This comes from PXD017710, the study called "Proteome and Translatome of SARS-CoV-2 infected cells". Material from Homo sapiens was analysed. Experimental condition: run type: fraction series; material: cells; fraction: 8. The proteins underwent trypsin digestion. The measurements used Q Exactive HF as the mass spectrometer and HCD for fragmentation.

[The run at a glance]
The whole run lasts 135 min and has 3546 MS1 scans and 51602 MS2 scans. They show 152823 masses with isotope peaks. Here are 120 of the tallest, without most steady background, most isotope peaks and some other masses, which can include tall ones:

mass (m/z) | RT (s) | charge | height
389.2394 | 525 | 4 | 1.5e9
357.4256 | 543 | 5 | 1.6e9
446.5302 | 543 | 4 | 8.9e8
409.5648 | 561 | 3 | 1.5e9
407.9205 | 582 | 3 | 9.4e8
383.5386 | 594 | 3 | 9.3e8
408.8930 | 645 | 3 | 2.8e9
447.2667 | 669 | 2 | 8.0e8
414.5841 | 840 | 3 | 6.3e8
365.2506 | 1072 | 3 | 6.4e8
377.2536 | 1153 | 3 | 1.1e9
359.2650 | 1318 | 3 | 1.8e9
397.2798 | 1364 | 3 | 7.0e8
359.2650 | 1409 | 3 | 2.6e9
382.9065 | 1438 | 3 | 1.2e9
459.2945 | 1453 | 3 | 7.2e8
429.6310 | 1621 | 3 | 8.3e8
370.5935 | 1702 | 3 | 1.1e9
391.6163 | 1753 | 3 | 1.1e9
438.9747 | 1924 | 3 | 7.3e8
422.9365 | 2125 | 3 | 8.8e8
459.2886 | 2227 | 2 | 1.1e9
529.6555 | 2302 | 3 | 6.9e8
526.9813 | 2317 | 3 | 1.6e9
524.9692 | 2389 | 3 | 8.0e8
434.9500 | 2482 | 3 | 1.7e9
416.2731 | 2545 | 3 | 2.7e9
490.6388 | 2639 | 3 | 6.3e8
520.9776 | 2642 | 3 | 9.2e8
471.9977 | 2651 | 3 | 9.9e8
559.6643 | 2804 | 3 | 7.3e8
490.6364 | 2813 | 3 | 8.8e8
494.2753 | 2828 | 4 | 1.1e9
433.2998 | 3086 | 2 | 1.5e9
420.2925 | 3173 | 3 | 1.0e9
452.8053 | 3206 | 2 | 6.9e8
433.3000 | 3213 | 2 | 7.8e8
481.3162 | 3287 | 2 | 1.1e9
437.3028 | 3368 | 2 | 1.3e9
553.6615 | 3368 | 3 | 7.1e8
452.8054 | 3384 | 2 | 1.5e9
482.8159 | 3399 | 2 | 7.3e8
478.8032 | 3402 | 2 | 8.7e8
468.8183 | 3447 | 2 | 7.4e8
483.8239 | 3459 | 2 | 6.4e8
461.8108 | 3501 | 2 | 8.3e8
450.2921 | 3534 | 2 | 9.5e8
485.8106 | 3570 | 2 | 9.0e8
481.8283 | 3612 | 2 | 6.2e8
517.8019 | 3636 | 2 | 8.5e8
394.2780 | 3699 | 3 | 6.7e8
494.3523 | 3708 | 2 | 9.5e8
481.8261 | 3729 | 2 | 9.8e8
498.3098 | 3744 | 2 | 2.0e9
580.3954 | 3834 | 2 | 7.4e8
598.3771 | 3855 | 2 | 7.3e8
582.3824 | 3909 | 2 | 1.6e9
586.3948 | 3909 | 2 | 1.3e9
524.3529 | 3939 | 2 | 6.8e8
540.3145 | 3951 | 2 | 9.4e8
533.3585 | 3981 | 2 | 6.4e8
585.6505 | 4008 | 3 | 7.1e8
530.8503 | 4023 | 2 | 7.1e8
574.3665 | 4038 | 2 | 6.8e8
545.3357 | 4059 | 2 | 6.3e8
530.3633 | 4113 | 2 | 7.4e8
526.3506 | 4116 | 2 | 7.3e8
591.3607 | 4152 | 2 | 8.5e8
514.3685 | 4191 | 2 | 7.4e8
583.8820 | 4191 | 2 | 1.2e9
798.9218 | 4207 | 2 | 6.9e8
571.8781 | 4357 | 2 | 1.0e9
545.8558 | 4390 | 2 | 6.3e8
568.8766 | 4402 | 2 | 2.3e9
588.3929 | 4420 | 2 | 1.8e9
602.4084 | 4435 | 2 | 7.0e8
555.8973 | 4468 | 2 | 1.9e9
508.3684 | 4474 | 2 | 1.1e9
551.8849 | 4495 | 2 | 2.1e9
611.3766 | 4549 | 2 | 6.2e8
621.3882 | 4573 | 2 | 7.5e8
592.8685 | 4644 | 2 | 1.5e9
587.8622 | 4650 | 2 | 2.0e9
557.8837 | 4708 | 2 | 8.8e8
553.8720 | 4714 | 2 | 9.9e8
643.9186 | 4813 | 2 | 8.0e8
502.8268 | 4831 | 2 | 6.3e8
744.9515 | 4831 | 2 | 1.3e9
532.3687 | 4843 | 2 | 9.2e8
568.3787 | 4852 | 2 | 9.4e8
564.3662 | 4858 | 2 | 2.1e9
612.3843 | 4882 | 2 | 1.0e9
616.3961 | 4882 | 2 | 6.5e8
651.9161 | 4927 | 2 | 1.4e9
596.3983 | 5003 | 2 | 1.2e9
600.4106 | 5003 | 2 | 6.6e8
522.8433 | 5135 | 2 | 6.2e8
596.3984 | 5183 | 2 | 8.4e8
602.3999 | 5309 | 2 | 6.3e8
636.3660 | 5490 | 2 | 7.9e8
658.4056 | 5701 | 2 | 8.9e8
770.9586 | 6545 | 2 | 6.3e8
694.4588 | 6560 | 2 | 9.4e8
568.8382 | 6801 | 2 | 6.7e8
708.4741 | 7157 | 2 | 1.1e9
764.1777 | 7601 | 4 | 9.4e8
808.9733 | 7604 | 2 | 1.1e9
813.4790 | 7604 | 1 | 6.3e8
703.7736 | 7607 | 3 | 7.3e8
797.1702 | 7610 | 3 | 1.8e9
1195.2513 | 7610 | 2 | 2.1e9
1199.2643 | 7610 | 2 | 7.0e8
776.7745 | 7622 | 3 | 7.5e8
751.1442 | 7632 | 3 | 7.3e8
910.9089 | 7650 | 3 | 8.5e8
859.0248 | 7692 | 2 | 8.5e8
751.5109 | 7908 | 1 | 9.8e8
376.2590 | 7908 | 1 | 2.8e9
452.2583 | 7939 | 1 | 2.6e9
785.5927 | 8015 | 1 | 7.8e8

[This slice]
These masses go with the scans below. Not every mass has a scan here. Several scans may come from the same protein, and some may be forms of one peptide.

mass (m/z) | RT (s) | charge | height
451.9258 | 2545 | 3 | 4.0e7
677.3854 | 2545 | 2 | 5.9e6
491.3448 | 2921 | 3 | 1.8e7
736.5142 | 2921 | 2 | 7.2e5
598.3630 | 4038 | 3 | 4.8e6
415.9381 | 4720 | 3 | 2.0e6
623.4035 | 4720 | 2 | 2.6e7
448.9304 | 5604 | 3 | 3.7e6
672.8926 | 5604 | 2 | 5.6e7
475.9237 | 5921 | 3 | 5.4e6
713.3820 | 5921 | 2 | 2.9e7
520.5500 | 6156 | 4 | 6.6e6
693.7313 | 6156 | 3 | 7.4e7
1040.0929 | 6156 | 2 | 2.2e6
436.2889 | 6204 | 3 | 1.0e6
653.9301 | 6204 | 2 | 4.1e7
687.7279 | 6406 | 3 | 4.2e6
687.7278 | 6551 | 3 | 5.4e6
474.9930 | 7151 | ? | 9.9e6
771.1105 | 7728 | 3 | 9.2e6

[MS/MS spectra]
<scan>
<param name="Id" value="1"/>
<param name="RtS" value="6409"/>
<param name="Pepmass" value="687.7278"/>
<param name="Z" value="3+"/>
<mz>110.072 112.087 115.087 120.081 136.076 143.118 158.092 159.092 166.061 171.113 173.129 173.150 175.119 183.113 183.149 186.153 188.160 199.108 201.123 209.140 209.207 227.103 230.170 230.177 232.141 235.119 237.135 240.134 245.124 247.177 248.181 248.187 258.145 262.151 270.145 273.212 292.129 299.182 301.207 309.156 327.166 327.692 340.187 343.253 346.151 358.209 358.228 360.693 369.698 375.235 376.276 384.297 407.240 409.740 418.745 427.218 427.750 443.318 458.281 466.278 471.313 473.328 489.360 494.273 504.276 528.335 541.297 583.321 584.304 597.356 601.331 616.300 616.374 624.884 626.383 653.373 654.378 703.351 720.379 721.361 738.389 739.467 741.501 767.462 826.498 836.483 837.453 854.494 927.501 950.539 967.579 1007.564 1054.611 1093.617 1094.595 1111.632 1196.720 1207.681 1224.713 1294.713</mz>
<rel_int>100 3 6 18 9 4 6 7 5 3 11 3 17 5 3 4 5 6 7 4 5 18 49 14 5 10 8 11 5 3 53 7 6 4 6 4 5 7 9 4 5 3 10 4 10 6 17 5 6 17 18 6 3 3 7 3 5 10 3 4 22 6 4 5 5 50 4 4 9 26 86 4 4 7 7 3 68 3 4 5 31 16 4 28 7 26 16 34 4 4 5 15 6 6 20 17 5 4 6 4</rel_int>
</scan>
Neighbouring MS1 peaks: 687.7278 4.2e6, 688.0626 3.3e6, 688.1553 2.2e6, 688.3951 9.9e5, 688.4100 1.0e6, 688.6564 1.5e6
Annotated peaks:
110.072 immonium H
112.087 immonium R-NH3
143.118 internal GL-CO
158.092 y1-NH3
171.113 internal GL
173.129 internal LS-CO
175.119 y1
183.113 internal LS-H2O
199.108 internal PE-CO
201.123 internal LS
209.140 internal VH-CO
227.103 internal PE
230.170 tag ion
235.119 internal HP
237.135 internal VH
240.134 internal LGS[Dehydrated]
245.124 y2-NH3
258.145 internal GLS
262.151 y2
273.212 a1
301.207 b1
327.166 internal S[Dehydrated]GLS
340.187 internal PEL
358.209 y3-NH3
358.228 b2
360.693 y6-H2O(2+)
369.698 y6(2+)
375.235 y3
407.240 internal GLVH
427.218 internal PELS
443.318 a3
471.313 b3
504.276 y4
528.335 b4
583.321 y5-H2O
584.304 y5-NH3
597.356 b5
601.331 y5
626.383 a6
654.378 b6
720.379 y6-H2O
721.361 y6-NH3
738.389 y6
739.467 a7
767.462 b7
826.498 a8
836.483 b8-H2O
837.453 y7
854.494 b8
950.539 y8
967.579 b9
1007.564 y9
1054.611 b10
1093.617 b11-H2O
1094.595 y10
1111.632 b11
1196.720 a12
1207.681 y11
1224.713 b12
1294.713 y12
Putative IDs:
#1 [TMT6plex]-AGLGS[Dehydrated]GLSLSGLVHPELSR 90%
Protein: Very long-chain specific acyl-CoA dehydrogenase, mitochondrial (ACADVL, P49748)

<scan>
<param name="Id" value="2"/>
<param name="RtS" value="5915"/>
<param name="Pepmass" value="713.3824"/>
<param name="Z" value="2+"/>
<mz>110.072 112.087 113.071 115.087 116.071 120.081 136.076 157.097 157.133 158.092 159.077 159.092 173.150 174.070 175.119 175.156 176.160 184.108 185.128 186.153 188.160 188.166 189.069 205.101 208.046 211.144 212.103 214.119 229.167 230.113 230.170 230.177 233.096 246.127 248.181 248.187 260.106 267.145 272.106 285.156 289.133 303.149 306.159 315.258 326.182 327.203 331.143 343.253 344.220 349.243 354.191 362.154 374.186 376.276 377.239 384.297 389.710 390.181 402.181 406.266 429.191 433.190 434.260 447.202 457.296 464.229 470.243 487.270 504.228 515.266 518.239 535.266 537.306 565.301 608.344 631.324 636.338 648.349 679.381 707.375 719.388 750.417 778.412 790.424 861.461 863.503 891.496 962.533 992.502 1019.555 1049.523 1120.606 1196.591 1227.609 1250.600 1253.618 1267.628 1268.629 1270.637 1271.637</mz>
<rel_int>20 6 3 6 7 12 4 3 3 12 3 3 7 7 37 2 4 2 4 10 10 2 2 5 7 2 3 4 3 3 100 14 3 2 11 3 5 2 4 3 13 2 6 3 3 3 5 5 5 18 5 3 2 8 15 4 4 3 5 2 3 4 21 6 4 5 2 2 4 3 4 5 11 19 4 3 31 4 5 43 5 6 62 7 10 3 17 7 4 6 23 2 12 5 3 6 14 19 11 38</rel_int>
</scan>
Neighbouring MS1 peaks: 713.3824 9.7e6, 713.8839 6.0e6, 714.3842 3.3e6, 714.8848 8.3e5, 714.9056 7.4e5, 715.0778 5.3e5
Annotated peaks:
112.087 immonium R-NH3
120.081 immonium F
157.133 internal AL-CO
158.092 y1-NH3
159.077 internal GT
175.119 y1
185.128 internal AL
189.069 internal GM
205.101 internal TM-CO
212.103 internal AGT-H2O
214.119 internal AAA
230.113 internal AGT
230.170 tag ion
233.096 internal TM
260.106 internal GMA
289.133 y2-NH3
306.159 y2
327.203 internal AAAL
331.143 internal GMAA
349.243 a1
377.239 b1
390.181 y3-NH3
406.266 a2
434.260 b2
447.202 y4-NH3
464.229 y4
518.239 y5-NH3
535.266 y5
537.306 a3
565.301 b3
608.344 a4
631.324 y6-NH3
636.338 b4
648.349 y6
679.381 a5
707.375 b5
719.388 y7
750.417 a6
778.412 b6
790.424 y8
861.461 y9
863.503 a7
891.496 b7
962.533 b8
992.502 y10
1019.555 b9
1049.523 y11
1120.606 b10
Putative IDs:
#1 [TMT6plex]-FGMAAALAGTMR 99%
Protein: Very long-chain specific acyl-CoA dehydrogenase, mitochondrial (ACADVL, P49748)

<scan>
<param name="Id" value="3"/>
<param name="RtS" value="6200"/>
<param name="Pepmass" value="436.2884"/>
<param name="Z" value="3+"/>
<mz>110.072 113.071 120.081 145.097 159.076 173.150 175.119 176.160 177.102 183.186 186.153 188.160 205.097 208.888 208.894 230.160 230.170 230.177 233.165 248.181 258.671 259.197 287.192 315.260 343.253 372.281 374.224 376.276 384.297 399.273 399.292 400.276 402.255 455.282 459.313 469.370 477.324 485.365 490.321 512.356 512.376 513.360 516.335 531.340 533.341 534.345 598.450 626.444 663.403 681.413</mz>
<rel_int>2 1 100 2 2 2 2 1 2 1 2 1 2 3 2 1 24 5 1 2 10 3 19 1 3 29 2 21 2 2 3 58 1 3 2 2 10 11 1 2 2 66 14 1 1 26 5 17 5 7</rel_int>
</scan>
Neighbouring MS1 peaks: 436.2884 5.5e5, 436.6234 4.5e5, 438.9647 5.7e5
Annotated peaks:
120.081 immonium F
159.076 internal GT
177.102 internal FG-CO
205.097 internal FG
230.160 y2-H2O(2+)
230.170 tag ion
258.671 y3-H2O(2+)
259.197 a1
287.192 b1
372.281 a2
376.276 y1
400.276 b2
459.313 y2-H2O
477.324 y2
485.365 a3
513.360 b3
516.335 y3-H2O
534.345 y3
598.450 a4
626.444 b4
663.403 y4-H2O
681.413 y4
Putative IDs:
#1 [TMT6plex]-GILLFGTK[TMT6plex] 99%
Protein: Very long-chain specific acyl-CoA dehydrogenase, mitochondrial (ACADVL, P49748)

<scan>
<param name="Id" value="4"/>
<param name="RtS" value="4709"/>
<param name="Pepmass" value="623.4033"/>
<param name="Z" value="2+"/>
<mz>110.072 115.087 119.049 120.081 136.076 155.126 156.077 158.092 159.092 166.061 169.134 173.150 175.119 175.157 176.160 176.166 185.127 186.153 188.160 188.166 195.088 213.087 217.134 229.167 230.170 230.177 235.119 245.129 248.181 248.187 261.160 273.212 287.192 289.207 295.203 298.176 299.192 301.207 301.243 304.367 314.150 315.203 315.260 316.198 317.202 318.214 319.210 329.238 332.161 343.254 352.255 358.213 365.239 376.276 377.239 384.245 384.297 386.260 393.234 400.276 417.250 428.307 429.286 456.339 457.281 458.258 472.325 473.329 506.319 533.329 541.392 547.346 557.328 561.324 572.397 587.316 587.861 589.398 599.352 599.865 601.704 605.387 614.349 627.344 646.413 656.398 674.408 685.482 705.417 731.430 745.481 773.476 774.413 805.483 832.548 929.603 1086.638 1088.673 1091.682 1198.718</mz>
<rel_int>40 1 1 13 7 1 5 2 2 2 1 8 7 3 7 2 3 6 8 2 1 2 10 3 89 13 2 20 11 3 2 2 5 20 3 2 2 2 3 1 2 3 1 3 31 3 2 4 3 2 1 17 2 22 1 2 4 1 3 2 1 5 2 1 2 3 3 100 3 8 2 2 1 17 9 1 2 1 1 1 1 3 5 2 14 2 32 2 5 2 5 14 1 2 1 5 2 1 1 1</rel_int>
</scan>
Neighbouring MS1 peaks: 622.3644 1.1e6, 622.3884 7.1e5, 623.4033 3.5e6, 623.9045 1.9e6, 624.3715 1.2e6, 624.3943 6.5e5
Annotated peaks:
120.081 immonium F
217.134 internal PF-CO
230.170 tag ion
245.129 internal PF
261.160 internal FL
289.207 a1
317.202 b1
358.213 internal PFL
376.276 y1
386.260 a2
457.281 internal PFLV
473.329 y2
533.329 a3
561.324 b3
572.397 y3
646.413 a4
656.398 b4-H2O
674.408 b4
685.482 y4
745.481 a5
773.476 b5
832.548 y5
929.603 y6
Putative IDs:
#1 [TMT6plex]-SPFLVPK[TMT6plex] 99%
Protein: Nucleoside diphosphate phosphatase ENTPD5 (ENTPD5, O75356)

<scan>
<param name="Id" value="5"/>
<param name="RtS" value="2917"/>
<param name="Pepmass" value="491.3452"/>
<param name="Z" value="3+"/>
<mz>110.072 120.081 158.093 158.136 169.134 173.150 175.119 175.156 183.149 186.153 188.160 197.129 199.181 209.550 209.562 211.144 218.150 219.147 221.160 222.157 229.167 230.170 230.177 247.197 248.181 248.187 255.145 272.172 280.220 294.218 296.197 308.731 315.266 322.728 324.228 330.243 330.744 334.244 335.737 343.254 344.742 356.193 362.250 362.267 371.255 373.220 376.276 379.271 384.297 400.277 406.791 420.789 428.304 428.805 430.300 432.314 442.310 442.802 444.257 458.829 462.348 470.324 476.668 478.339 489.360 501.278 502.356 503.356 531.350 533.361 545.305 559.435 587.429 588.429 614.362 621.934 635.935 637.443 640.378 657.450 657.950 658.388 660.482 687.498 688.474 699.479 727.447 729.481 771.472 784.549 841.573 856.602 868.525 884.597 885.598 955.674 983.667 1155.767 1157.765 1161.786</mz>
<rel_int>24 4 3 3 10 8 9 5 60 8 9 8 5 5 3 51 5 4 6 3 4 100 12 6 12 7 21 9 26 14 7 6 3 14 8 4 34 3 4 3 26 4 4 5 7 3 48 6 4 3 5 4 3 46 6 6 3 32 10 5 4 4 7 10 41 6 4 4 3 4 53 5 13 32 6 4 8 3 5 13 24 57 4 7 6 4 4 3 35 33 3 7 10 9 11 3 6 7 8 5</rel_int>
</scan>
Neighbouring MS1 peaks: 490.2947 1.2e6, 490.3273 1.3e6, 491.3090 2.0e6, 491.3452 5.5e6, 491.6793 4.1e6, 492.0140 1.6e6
Annotated peaks:
230.170 tag ion
294.218 b1(2+)
296.197 internal PVV
335.737 b2-H2O(2+)
344.742 b2(2+)
376.276 y1
442.802 b4(2+)
489.360 y2
559.435 a1
587.429 b1
588.429 y3
660.482 a2
687.498 y4
688.474 b2
784.549 y5
856.602 a4
884.597 b4
885.598 y6
955.674 a5
983.667 b5
Putative IDs:
#1 [TMT6plex]-K[TMT6plex]TPVVLK[TMT6plex] 99%
Protein: Nucleoside diphosphate phosphatase ENTPD5 (ENTPD5, O75356)

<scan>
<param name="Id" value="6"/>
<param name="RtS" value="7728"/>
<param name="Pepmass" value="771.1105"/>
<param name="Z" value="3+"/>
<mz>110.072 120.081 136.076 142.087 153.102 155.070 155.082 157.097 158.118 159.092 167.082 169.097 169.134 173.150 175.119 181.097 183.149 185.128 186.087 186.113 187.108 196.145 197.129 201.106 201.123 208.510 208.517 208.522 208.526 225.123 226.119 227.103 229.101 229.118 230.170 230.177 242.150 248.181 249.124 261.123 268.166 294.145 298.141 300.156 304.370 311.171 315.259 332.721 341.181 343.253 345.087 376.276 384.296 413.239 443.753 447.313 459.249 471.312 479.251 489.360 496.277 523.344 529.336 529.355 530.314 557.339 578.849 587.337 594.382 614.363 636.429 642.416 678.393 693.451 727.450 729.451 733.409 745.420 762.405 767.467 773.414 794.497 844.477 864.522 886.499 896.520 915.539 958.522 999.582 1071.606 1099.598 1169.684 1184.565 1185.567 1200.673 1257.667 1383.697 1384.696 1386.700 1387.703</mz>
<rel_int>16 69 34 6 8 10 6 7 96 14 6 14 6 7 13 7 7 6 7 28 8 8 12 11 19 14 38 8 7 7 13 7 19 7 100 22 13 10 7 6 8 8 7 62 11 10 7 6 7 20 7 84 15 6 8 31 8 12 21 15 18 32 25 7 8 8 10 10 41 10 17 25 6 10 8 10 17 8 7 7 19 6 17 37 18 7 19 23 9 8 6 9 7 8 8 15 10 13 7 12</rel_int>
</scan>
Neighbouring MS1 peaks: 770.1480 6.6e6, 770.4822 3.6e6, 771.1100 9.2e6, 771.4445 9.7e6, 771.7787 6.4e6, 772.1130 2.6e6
Annotated peaks:
120.081 immonium F
159.092 immonium W
230.170 tag ion
242.150 internal GLA
300.156 internal LAD
315.259 a1
343.253 b1
376.276 y1
413.239 internal LADI
447.313 y2
529.336 b2
594.382 y3
642.416 b3
693.451 y4
729.451 b4
794.497 y5
844.477 b5
958.522 b7
1071.606 b8
1169.684 y8
1257.667 b10
Putative IDs:
#1 [TMT6plex]-LWISN[Deamidated]GGLADIFTVFAK[TMT6plex] 99%
Protein: Very long-chain specific acyl-CoA dehydrogenase, mitochondrial (ACADVL, P49748)

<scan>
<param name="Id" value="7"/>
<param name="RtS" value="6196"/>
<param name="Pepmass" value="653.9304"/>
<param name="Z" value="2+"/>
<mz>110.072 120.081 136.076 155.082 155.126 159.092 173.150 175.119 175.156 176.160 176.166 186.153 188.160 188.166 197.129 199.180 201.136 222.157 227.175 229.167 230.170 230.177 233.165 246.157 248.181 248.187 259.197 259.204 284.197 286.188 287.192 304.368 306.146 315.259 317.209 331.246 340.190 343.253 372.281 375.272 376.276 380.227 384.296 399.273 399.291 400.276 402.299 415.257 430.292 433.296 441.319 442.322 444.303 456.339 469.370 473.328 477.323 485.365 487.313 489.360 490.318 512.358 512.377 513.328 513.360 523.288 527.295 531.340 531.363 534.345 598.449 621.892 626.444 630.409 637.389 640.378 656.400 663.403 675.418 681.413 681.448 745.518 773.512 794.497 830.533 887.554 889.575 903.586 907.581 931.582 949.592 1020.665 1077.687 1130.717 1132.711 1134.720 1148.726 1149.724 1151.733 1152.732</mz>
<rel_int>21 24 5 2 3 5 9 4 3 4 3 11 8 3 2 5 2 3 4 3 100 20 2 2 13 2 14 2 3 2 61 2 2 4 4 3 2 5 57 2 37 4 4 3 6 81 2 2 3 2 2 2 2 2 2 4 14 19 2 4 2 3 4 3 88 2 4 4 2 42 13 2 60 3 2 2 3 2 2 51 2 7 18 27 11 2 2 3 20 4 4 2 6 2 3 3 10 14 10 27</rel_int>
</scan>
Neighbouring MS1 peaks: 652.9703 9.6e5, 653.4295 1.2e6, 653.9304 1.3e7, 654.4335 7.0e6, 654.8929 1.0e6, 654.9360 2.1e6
Same neutral mass as scan 3, in a different charge state and at about the same time. Recurring here: scan 3's b1, b2, b3, b4, y1, y2, y3 and y4.
Annotated peaks:
120.081 immonium F
199.180 internal IL-CO
227.175 internal IL
230.170 tag ion
259.197 a1
287.192 b1
306.146 internal FGT
372.281 a2
376.276 y1
400.276 b2
477.323 y2
485.365 a3
513.360 b3
534.345 y3
598.449 a4
626.444 b4
663.403 y4-H2O
681.413 y4
745.518 a5
773.512 b5
794.497 y5
830.533 b6
889.575 y6-H2O
903.586 a7
907.581 y6
931.582 b7
1020.665 y7
Putative IDs:
#1 [TMT6plex]-GILLFGTK[TMT6plex] 99%
Protein: Very long-chain specific acyl-CoA dehydrogenase, mitochondrial (ACADVL, P49748)

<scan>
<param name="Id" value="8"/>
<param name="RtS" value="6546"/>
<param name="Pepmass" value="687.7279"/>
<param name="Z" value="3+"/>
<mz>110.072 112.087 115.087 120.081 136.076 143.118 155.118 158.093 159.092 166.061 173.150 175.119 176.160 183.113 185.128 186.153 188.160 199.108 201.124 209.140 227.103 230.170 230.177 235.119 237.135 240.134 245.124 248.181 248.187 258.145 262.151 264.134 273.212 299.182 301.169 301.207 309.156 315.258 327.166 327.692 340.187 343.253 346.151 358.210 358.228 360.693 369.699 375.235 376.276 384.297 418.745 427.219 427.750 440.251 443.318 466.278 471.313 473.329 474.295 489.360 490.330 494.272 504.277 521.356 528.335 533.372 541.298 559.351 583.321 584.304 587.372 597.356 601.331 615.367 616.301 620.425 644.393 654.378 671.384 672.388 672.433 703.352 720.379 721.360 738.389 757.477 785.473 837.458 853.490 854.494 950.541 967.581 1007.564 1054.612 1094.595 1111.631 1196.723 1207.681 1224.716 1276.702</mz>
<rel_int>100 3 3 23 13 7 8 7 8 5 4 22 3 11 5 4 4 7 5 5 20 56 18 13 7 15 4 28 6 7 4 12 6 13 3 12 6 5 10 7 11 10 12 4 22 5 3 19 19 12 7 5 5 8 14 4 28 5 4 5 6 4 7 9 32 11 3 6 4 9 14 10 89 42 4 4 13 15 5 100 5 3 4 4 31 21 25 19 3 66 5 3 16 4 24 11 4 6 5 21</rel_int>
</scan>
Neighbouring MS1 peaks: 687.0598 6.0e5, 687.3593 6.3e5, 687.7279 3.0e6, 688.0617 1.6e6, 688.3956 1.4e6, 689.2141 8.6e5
The same precursor as scan 1, but 2 min later. A modification may sit on another residue here, which would move the fragments between the two sites. The peaks in common include that scan's y5, y6, y6(2+), y7, y8, y9, y10 and y11.
Annotated peaks:
110.072 immonium H
112.087 immonium R-NH3
155.118 internal LS[Dehydrated]-CO
158.093 y1-NH3
175.119 y1
183.113 internal LS[Dehydrated]
199.108 internal PE-CO
201.124 internal LS
209.140 internal VH-CO
227.103 internal PE
230.170 tag ion
235.119 internal HP
237.135 internal VH
240.134 internal GLS[Dehydrated]
245.124 y2-NH3
258.145 internal LGS
262.151 y2
273.212 a1
301.169 y5(2+)
301.207 b1
327.166 internal SGLS[Dehydrated]
340.187 internal PEL
358.210 y3-NH3
358.228 b2
360.693 y6-H2O(2+)
369.699 y6(2+)
375.235 y3
427.219 internal PELS
443.318 a3
471.313 b3
504.277 y4
528.335 b4
583.321 y5-H2O
584.304 y5-NH3
587.372 a5
597.356 b5-H2O
601.331 y5
615.367 b5
644.393 a6
654.378 b6-H2O
672.388 b6
720.379 y6-H2O
721.360 y6-NH3
738.389 y6
757.477 a7
785.473 b7
837.458 y7
854.494 b8
950.541 y8
967.581 b9
1007.564 y9
1054.612 b10
1094.595 y10
1111.631 b11
1196.723 a12
1207.681 y11
1224.716 b12
1276.702 y12
Putative IDs:
#1 [TMT6plex]-AGLGSGLS[Dehydrated]LSGLVHPELSR 90%
Protein: Very long-chain specific acyl-CoA dehydrogenase, mitochondrial (ACADVL, P49748)

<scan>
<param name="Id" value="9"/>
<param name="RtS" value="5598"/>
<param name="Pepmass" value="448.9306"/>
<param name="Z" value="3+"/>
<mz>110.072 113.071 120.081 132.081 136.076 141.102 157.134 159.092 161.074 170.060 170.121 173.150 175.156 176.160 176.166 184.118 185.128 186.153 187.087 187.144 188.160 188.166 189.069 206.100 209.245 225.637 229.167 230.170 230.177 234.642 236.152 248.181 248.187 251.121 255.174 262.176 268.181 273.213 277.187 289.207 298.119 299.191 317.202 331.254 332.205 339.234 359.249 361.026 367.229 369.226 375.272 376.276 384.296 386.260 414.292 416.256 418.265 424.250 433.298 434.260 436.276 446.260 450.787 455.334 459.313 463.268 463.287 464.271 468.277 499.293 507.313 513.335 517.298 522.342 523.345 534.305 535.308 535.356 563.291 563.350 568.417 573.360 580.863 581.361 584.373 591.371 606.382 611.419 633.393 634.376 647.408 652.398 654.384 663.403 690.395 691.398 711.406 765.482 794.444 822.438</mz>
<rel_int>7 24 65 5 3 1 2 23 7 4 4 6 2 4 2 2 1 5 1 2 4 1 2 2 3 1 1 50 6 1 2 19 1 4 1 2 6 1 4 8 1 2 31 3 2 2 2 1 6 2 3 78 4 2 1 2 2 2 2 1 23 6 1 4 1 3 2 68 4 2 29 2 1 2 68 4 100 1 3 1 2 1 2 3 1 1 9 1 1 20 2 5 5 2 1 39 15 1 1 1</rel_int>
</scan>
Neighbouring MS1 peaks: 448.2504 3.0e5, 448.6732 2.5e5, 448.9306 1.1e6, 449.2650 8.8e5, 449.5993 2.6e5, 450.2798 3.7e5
Annotated peaks:
120.081 immonium F
161.074 internal GM-CO
189.069 internal GM
230.170 tag ion
262.176 y2(2+)
289.207 a1
317.202 b1
359.249 y1-NH3
376.276 y1
436.276 a2
446.260 b2-H2O
464.271 b2
507.313 a3
517.298 b3-H2O
523.345 y2
535.308 b3
606.382 a4
634.376 b4
654.384 y3
663.403 a5
691.398 b5
711.406 y4
794.444 a6
822.438 b6
Putative IDs:
#1 [TMT6plex]-SFAVGMFK[TMT6plex] 99%
Protein: Very long-chain specific acyl-CoA dehydrogenase, mitochondrial (ACADVL, P49748)

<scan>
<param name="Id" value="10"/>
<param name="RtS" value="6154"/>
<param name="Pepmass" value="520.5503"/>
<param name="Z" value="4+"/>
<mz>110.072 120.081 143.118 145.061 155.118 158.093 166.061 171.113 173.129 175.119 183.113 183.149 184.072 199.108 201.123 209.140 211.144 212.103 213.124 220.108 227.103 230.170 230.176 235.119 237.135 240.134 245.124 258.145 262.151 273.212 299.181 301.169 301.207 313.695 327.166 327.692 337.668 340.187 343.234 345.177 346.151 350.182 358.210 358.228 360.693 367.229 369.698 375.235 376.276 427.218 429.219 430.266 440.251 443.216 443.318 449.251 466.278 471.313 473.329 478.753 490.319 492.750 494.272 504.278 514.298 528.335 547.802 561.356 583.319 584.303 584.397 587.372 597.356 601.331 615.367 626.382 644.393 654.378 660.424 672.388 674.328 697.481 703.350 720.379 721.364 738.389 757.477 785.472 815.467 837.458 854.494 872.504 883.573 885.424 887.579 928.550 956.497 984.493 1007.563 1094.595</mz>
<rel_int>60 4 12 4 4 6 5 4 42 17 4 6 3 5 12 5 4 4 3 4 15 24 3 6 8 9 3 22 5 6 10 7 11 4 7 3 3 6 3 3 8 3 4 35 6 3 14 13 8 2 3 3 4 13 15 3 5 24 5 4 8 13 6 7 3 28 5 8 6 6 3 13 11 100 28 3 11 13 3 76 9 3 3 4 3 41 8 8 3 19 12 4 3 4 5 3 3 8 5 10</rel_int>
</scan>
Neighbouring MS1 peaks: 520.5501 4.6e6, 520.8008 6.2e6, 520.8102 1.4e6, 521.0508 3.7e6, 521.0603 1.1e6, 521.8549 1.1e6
Against scan 8, the neutral mass is about 18.01 Da heavier. Shared peaks include that scan's y4, y5, y5(2+), y6, y6(2+), y7, y9 and y10. Moved by the same mass: scan 8's b8 to 872.504.
Annotated peaks:
110.072 immonium H
143.118 internal GL-CO
145.061 internal GS
158.093 y1-NH3
171.113 internal GL
173.129 internal LS-CO
175.119 y1
183.113 internal LS-H2O
199.108 internal PE-CO
201.123 internal LS
209.140 internal VH-CO
227.103 internal PE
230.170 tag ion
235.119 internal HP
237.135 internal VH
240.134 internal LGS-H2O
245.124 y2-NH3
258.145 internal LGS
262.151 y2
273.212 a1
301.169 y5(2+)
301.207 b1
340.187 internal PEL
345.177 internal SGLS
358.210 y3-NH3
358.228 b2
360.693 y6-H2O(2+)
369.698 y6(2+)
375.235 y3
427.218 internal PELS
443.318 a3
471.313 b3
504.278 y4
528.335 b4
547.802 y10(2+)
583.319 y5-H2O
584.303 y5-NH3
587.372 a5
597.356 b5-H2O
601.331 y5
615.367 b5
644.393 a6
654.378 b6-H2O
672.388 b6
720.379 y6-H2O
721.364 y6-NH3
738.389 y6
757.477 a7
785.472 b7
837.458 y7
854.494 b8-H2O
872.504 b8
1007.563 y9
1094.595 y10
Putative IDs:
#1 [TMT6plex]-AGLGSGLSLSGLVHPELSR 99%
Protein: Very long-chain specific acyl-CoA dehydrogenase, mitochondrial (ACADVL, P49748)

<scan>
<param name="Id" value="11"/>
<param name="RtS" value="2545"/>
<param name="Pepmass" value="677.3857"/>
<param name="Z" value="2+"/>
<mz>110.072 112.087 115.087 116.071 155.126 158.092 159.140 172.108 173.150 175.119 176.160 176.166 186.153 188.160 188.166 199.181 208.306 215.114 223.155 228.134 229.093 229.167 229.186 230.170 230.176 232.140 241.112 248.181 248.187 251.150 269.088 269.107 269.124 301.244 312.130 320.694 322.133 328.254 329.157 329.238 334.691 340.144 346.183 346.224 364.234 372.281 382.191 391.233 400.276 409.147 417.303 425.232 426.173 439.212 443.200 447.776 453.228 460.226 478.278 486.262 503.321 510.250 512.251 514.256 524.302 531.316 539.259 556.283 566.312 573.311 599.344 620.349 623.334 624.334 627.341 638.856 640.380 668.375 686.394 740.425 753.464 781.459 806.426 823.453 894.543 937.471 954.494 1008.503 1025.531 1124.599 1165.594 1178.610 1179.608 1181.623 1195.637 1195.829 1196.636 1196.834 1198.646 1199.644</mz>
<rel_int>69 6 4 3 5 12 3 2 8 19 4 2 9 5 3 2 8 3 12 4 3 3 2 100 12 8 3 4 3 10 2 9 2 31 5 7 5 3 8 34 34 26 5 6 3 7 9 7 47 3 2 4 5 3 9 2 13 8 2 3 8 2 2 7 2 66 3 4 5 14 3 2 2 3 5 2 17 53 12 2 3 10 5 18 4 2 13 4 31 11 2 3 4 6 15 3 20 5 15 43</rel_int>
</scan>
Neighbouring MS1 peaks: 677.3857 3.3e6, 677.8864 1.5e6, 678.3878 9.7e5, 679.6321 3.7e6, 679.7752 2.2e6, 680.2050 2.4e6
Annotated peaks:
110.072 immonium H
112.087 immonium R-NH3
158.092 y1-NH3
175.119 y1
215.114 y2-NH3
223.155 internal HI-CO
228.134 internal LN
229.093 internal NN
230.170 tag ion
232.140 y2
241.112 internal MH-CO
251.150 internal HI
269.107 internal MH
301.244 a1
329.157 y3-NH3
329.238 b1
340.144 internal AMH
346.183 y3
364.234 internal HIL
372.281 a2
382.191 internal MHI
391.233 b5(2+)
400.276 b2
443.200 y4-NH3
447.776 b6(2+)
453.228 internal AMHI
460.226 y4
478.278 internal HILN
503.321 a3
531.316 b3
556.283 y5-NH3
573.311 y5
640.380 a4
668.375 b4
686.394 y6
753.464 a5
781.459 b5
806.426 y7-NH3
823.453 y7
894.543 b6
937.471 y8-NH3
954.494 y8
1008.503 y9-NH3
1025.531 y9
Putative IDs:
#1 [TMT6plex]-VAMHILNNGR 99%
Protein: Very long-chain specific acyl-CoA dehydrogenase, mitochondrial (ACADVL, P49748)

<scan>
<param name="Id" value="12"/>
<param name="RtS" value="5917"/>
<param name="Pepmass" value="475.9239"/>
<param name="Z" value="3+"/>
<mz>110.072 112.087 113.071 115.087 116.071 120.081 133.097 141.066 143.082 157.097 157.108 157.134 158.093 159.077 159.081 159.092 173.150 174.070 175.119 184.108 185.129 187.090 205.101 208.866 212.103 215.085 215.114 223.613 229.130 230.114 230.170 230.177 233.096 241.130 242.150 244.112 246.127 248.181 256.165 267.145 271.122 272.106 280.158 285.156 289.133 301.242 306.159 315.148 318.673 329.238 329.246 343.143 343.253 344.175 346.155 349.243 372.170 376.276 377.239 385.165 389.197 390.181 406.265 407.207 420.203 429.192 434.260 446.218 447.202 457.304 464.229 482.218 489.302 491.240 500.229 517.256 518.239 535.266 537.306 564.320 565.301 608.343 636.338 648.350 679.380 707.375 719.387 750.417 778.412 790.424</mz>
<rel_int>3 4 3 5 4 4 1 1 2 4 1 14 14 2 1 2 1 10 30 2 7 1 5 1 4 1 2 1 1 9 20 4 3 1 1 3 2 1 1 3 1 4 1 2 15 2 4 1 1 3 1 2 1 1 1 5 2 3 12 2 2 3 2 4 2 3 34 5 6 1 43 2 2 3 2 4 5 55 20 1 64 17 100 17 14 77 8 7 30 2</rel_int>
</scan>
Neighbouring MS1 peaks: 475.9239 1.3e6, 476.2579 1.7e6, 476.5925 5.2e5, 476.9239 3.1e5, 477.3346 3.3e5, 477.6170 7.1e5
Same neutral mass as scan 2, in a different charge state and at about the same time. The peaks in common include that scan's b6, y1, y2, y4, y5, y6, y7 and y8.
Annotated peaks:
112.087 immonium R-NH3
115.087 internal AA-CO
120.081 immonium F
141.066 internal GT-H2O
143.082 internal AA
157.108 y1-H2O
157.134 internal AL-CO
158.093 y1-NH3
159.077 internal GT
175.119 y1
185.129 internal AL
205.101 internal TM-CO
212.103 internal AGT-H2O
215.085 internal TM-H2O
223.613 y4-H2O(2+)
230.114 internal AGT
230.170 tag ion
233.096 internal TM
242.150 internal LAG
256.165 internal AAL
289.133 y2-NH3
306.159 y2
349.243 a1
377.239 b1
389.197 y3-H2O
390.181 y3-NH3
406.265 a2
407.207 y3
434.260 b2
446.218 y4-H2O
447.202 y4-NH3
464.229 y4
517.256 y5-H2O
518.239 y5-NH3
535.266 y5
537.306 a3
565.301 b3
608.343 a4
636.338 b4
648.350 y6
679.380 a5
707.375 b5
719.387 y7
750.417 a6
778.412 b6
790.424 y8
Putative IDs:
#1 [TMT6plex]-FGMAAALAGTMR 99%
Protein: Very long-chain specific acyl-CoA dehydrogenase, mitochondrial (ACADVL, P49748)

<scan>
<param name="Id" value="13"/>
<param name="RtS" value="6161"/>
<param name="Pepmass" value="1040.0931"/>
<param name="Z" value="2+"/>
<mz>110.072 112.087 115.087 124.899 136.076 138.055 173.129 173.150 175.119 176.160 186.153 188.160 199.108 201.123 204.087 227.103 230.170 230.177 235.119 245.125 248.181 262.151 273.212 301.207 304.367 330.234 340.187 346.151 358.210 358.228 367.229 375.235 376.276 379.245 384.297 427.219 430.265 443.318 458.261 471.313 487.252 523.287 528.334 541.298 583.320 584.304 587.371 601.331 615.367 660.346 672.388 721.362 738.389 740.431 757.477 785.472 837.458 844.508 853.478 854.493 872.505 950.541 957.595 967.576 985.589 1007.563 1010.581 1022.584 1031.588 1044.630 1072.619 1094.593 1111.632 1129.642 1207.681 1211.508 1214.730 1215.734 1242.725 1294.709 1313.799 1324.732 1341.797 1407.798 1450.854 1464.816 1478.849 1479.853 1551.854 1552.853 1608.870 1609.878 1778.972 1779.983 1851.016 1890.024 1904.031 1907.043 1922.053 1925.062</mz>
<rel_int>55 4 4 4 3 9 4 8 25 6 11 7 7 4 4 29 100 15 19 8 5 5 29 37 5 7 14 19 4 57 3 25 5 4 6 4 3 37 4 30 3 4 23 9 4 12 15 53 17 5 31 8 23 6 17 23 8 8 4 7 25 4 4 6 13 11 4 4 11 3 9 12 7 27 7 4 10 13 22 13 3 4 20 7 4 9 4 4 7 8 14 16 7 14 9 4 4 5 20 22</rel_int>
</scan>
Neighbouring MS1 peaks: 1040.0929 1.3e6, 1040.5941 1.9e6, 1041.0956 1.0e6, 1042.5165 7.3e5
The same neutral mass as scan 10, in a different charge state and at about the same time. Shared peaks include scan 10's y1, y2, y3, y5, y6, y7, y9 and y10.
Annotated peaks:
110.072 immonium H
112.087 immonium R-NH3
173.129 internal LS-CO
175.119 y1
199.108 internal PE-CO
201.123 internal LS
227.103 internal PE
230.170 tag ion
235.119 internal HP
245.125 y2-NH3
262.151 y2
273.212 a1
301.207 b1
330.234 a2
340.187 internal PEL
358.210 y3-NH3
358.228 b2
375.235 y3
427.219 internal PELS
443.318 a3
471.313 b3
487.252 y4-NH3
528.334 b4
583.320 y5-H2O
584.304 y5-NH3
587.371 a5
601.331 y5
615.367 b5
672.388 b6
721.362 y6-NH3
738.389 y6
757.477 a7
785.472 b7
837.458 y7
844.508 a8
854.493 b8-H2O
872.505 b8
950.541 y8
957.595 a9
967.576 b9-H2O
985.589 b9
1007.563 y9
1044.630 a10
1072.619 b10
1094.593 y10
1111.632 b11-H2O
1129.642 b11
1207.681 y11
1214.730 a12
1215.734 a12 M+1
1242.725 b12
1294.709 y12
1313.799 a13
1341.797 b13
1407.798 y13
1450.854 a14
1464.816 y14
1478.849 b14
1479.853 b14 M+1
1551.854 y15
1552.853 y15 M+1
1608.870 y16
1609.878 y16 M+1
1778.972 y18
1779.983 y18 M+1
Putative IDs:
#1 [TMT6plex]-AGLGSGLSLSGLVHPELSR 99%
Protein: Very long-chain specific acyl-CoA dehydrogenase, mitochondrial (ACADVL, P49748)

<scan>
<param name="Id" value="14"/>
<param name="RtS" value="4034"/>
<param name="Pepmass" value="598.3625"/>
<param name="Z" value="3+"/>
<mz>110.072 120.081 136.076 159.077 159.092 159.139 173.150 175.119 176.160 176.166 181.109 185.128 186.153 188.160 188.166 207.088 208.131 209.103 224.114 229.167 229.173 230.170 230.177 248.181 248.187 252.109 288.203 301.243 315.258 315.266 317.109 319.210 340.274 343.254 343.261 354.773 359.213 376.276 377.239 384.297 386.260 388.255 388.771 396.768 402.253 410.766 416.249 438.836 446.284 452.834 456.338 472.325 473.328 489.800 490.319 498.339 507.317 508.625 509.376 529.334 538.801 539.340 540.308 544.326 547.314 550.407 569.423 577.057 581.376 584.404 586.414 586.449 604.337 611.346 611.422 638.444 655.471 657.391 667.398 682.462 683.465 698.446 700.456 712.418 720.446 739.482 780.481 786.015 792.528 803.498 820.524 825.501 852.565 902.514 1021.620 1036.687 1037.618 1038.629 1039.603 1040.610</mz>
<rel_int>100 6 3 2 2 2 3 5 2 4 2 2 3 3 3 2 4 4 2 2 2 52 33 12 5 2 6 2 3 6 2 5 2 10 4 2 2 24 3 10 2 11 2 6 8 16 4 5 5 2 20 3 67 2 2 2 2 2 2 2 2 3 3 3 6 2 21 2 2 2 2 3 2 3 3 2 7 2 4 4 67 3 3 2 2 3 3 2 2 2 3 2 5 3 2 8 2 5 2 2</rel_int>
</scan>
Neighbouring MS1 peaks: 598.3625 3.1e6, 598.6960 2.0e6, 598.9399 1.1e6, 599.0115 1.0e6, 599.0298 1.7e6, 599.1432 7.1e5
Annotated peaks:
110.072 immonium H
159.077 internal AS
181.109 internal HA-CO
209.103 internal HA
224.114 internal NH-CO
230.170 tag ion
252.109 internal NH
315.258 a1
317.109 internal SDN
343.254 b1
376.276 y1
402.253 b5-NH3(2+)
410.766 b5(2+)
446.284 b6(2+)
456.338 b2
473.328 y2
489.800 b7(2+)
538.801 b8-NH3(2+)
547.314 b8(2+)
569.423 b3
586.414 y3
604.337 b9(2+)
655.471 a4
683.465 b4
700.456 y4
792.528 a5
803.498 b5-NH3
820.524 b5
902.514 y6
Putative IDs:
#1 [TMT6plex]-LLLNHASDNIPK[TMT6plex] 99%
Protein: DNA replication complex GINS protein PSF2 (GINS2, Q9Y248)

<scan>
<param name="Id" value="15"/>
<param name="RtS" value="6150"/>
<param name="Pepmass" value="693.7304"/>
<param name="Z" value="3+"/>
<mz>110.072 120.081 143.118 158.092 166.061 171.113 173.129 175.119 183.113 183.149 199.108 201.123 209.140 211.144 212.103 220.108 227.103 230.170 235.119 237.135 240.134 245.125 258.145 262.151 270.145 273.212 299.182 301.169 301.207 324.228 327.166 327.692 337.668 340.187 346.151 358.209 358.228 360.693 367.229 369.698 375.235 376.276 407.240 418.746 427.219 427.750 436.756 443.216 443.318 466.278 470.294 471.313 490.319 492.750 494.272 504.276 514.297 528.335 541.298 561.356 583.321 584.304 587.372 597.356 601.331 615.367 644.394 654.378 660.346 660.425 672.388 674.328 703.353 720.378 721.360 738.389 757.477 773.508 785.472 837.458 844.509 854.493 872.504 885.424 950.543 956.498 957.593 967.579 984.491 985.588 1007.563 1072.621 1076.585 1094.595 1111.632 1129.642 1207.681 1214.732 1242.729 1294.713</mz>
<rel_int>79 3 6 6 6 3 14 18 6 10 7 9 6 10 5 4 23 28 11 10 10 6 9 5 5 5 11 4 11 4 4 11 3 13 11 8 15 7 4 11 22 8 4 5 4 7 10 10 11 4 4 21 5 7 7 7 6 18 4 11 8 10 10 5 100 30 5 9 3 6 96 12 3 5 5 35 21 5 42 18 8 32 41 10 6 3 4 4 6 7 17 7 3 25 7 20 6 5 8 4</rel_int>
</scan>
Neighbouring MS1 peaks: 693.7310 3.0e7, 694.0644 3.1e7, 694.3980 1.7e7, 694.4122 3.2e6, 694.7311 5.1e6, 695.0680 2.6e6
The same neutral mass as scan 13, at another charge and at about the same time. Shared peaks include scan 13's y5, y6, y7, y8, y9, y10, y11 and y12.
Annotated peaks:
110.072 immonium H
143.118 internal GL-CO
158.092 y1-NH3
171.113 internal GL
173.129 internal LS-CO
175.119 y1
183.113 internal LS-H2O
199.108 internal PE-CO
201.123 internal LS
209.140 internal VH-CO
227.103 internal PE
230.170 tag ion
235.119 internal HP
237.135 internal VH
240.134 internal LGS-H2O
245.125 y2-NH3
258.145 internal LGS
262.151 y2
273.212 a1
301.169 y5(2+)
301.207 b1
340.187 internal PEL
358.209 y3-NH3
358.228 b2
360.693 y6-H2O(2+)
369.698 y6(2+)
375.235 y3
407.240 internal GLVH
427.219 internal PELS
443.318 a3
471.313 b3
504.276 y4
528.335 b4
583.321 y5-H2O
584.304 y5-NH3
587.372 a5
597.356 b5-H2O
601.331 y5
615.367 b5
644.394 a6
654.378 b6-H2O
672.388 b6
720.378 y6-H2O
721.360 y6-NH3
738.389 y6
757.477 a7
785.472 b7
837.458 y7
844.509 a8
854.493 b8-H2O
872.504 b8
950.543 y8
957.593 a9
967.579 b9-H2O
985.588 b9
1007.563 y9
1072.621 b10
1076.585 y10-H2O
1094.595 y10
1111.632 b11-H2O
1129.642 b11
1207.681 y11
1214.732 a12
1242.729 b12
1294.713 y12
Putative IDs:
#1 [TMT6plex]-AGLGSGLSLSGLVHPELSR 99%
Protein: Very long-chain specific acyl-CoA dehydrogenase, mitochondrial (ACADVL, P49748)

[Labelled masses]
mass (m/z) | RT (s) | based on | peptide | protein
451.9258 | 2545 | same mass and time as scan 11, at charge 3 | [TMT6plex]-VAMHILNNGR | ACADVL
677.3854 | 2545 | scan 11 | [TMT6plex]-VAMHILNNGR | ACADVL
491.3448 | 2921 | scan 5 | [TMT6plex]-K[TMT6plex]TPVVLK[TMT6plex] | ENTPD5
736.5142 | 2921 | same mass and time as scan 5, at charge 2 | [TMT6plex]-K[TMT6plex]TPVVLK[TMT6plex] | ENTPD5
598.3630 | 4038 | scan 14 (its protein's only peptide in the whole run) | [TMT6plex]-LLLNHASDNIPK[TMT6plex] | GINS2 (rests on one peptide)
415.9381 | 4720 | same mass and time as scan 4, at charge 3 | [TMT6plex]-SPFLVPK[TMT6plex] | ENTPD5
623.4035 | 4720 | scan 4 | [TMT6plex]-SPFLVPK[TMT6plex] | ENTPD5
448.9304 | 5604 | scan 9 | [TMT6plex]-SFAVGMFK[TMT6plex] | ACADVL
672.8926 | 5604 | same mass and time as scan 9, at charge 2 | [TMT6plex]-SFAVGMFK[TMT6plex] | ACADVL
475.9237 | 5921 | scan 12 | [TMT6plex]-FGMAAALAGTMR | ACADVL
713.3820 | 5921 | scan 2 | [TMT6plex]-FGMAAALAGTMR | ACADVL
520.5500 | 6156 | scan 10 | [TMT6plex]-AGLGSGLSLSGLVHPELSR | ACADVL
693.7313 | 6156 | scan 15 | [TMT6plex]-AGLGSGLSLSGLVHPELSR | ACADVL
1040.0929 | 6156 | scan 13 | [TMT6plex]-AGLGSGLSLSGLVHPELSR | ACADVL
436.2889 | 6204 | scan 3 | [TMT6plex]-GILLFGTK[TMT6plex] | ACADVL
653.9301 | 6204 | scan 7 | [TMT6plex]-GILLFGTK[TMT6plex] | ACADVL
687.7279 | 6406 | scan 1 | [TMT6plex]-AGLGS[Dehydrated]GLSLSGLVHPELSR | ACADVL
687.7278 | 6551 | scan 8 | [TMT6plex]-AGLGSGLS[Dehydrated]LSGLVHPELSR | ACADVL
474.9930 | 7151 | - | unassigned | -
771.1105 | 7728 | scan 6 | [TMT6plex]-LWISN[Deamidated]GGLADIFTVFAK[TMT6plex] | ACADVL

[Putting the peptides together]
- Scans 1, 2, 3, 6, 7, 8, 9, 10, 11, 12, 13 and 15: 6 peptides of Very long-chain specific acyl-CoA dehydrogenase, mitochondrial (ACADVL, P49748). These scans cover residues 72-79, 188-195, 248-264, 332-353 and 513-531 of its 655 residues.
- Scans 4 and 5: 2 peptides of Nucleoside diphosphate phosphatase ENTPD5 (ENTPD5, O75356). These scans cover residues 122-128 and 155-161 of its 428 residues.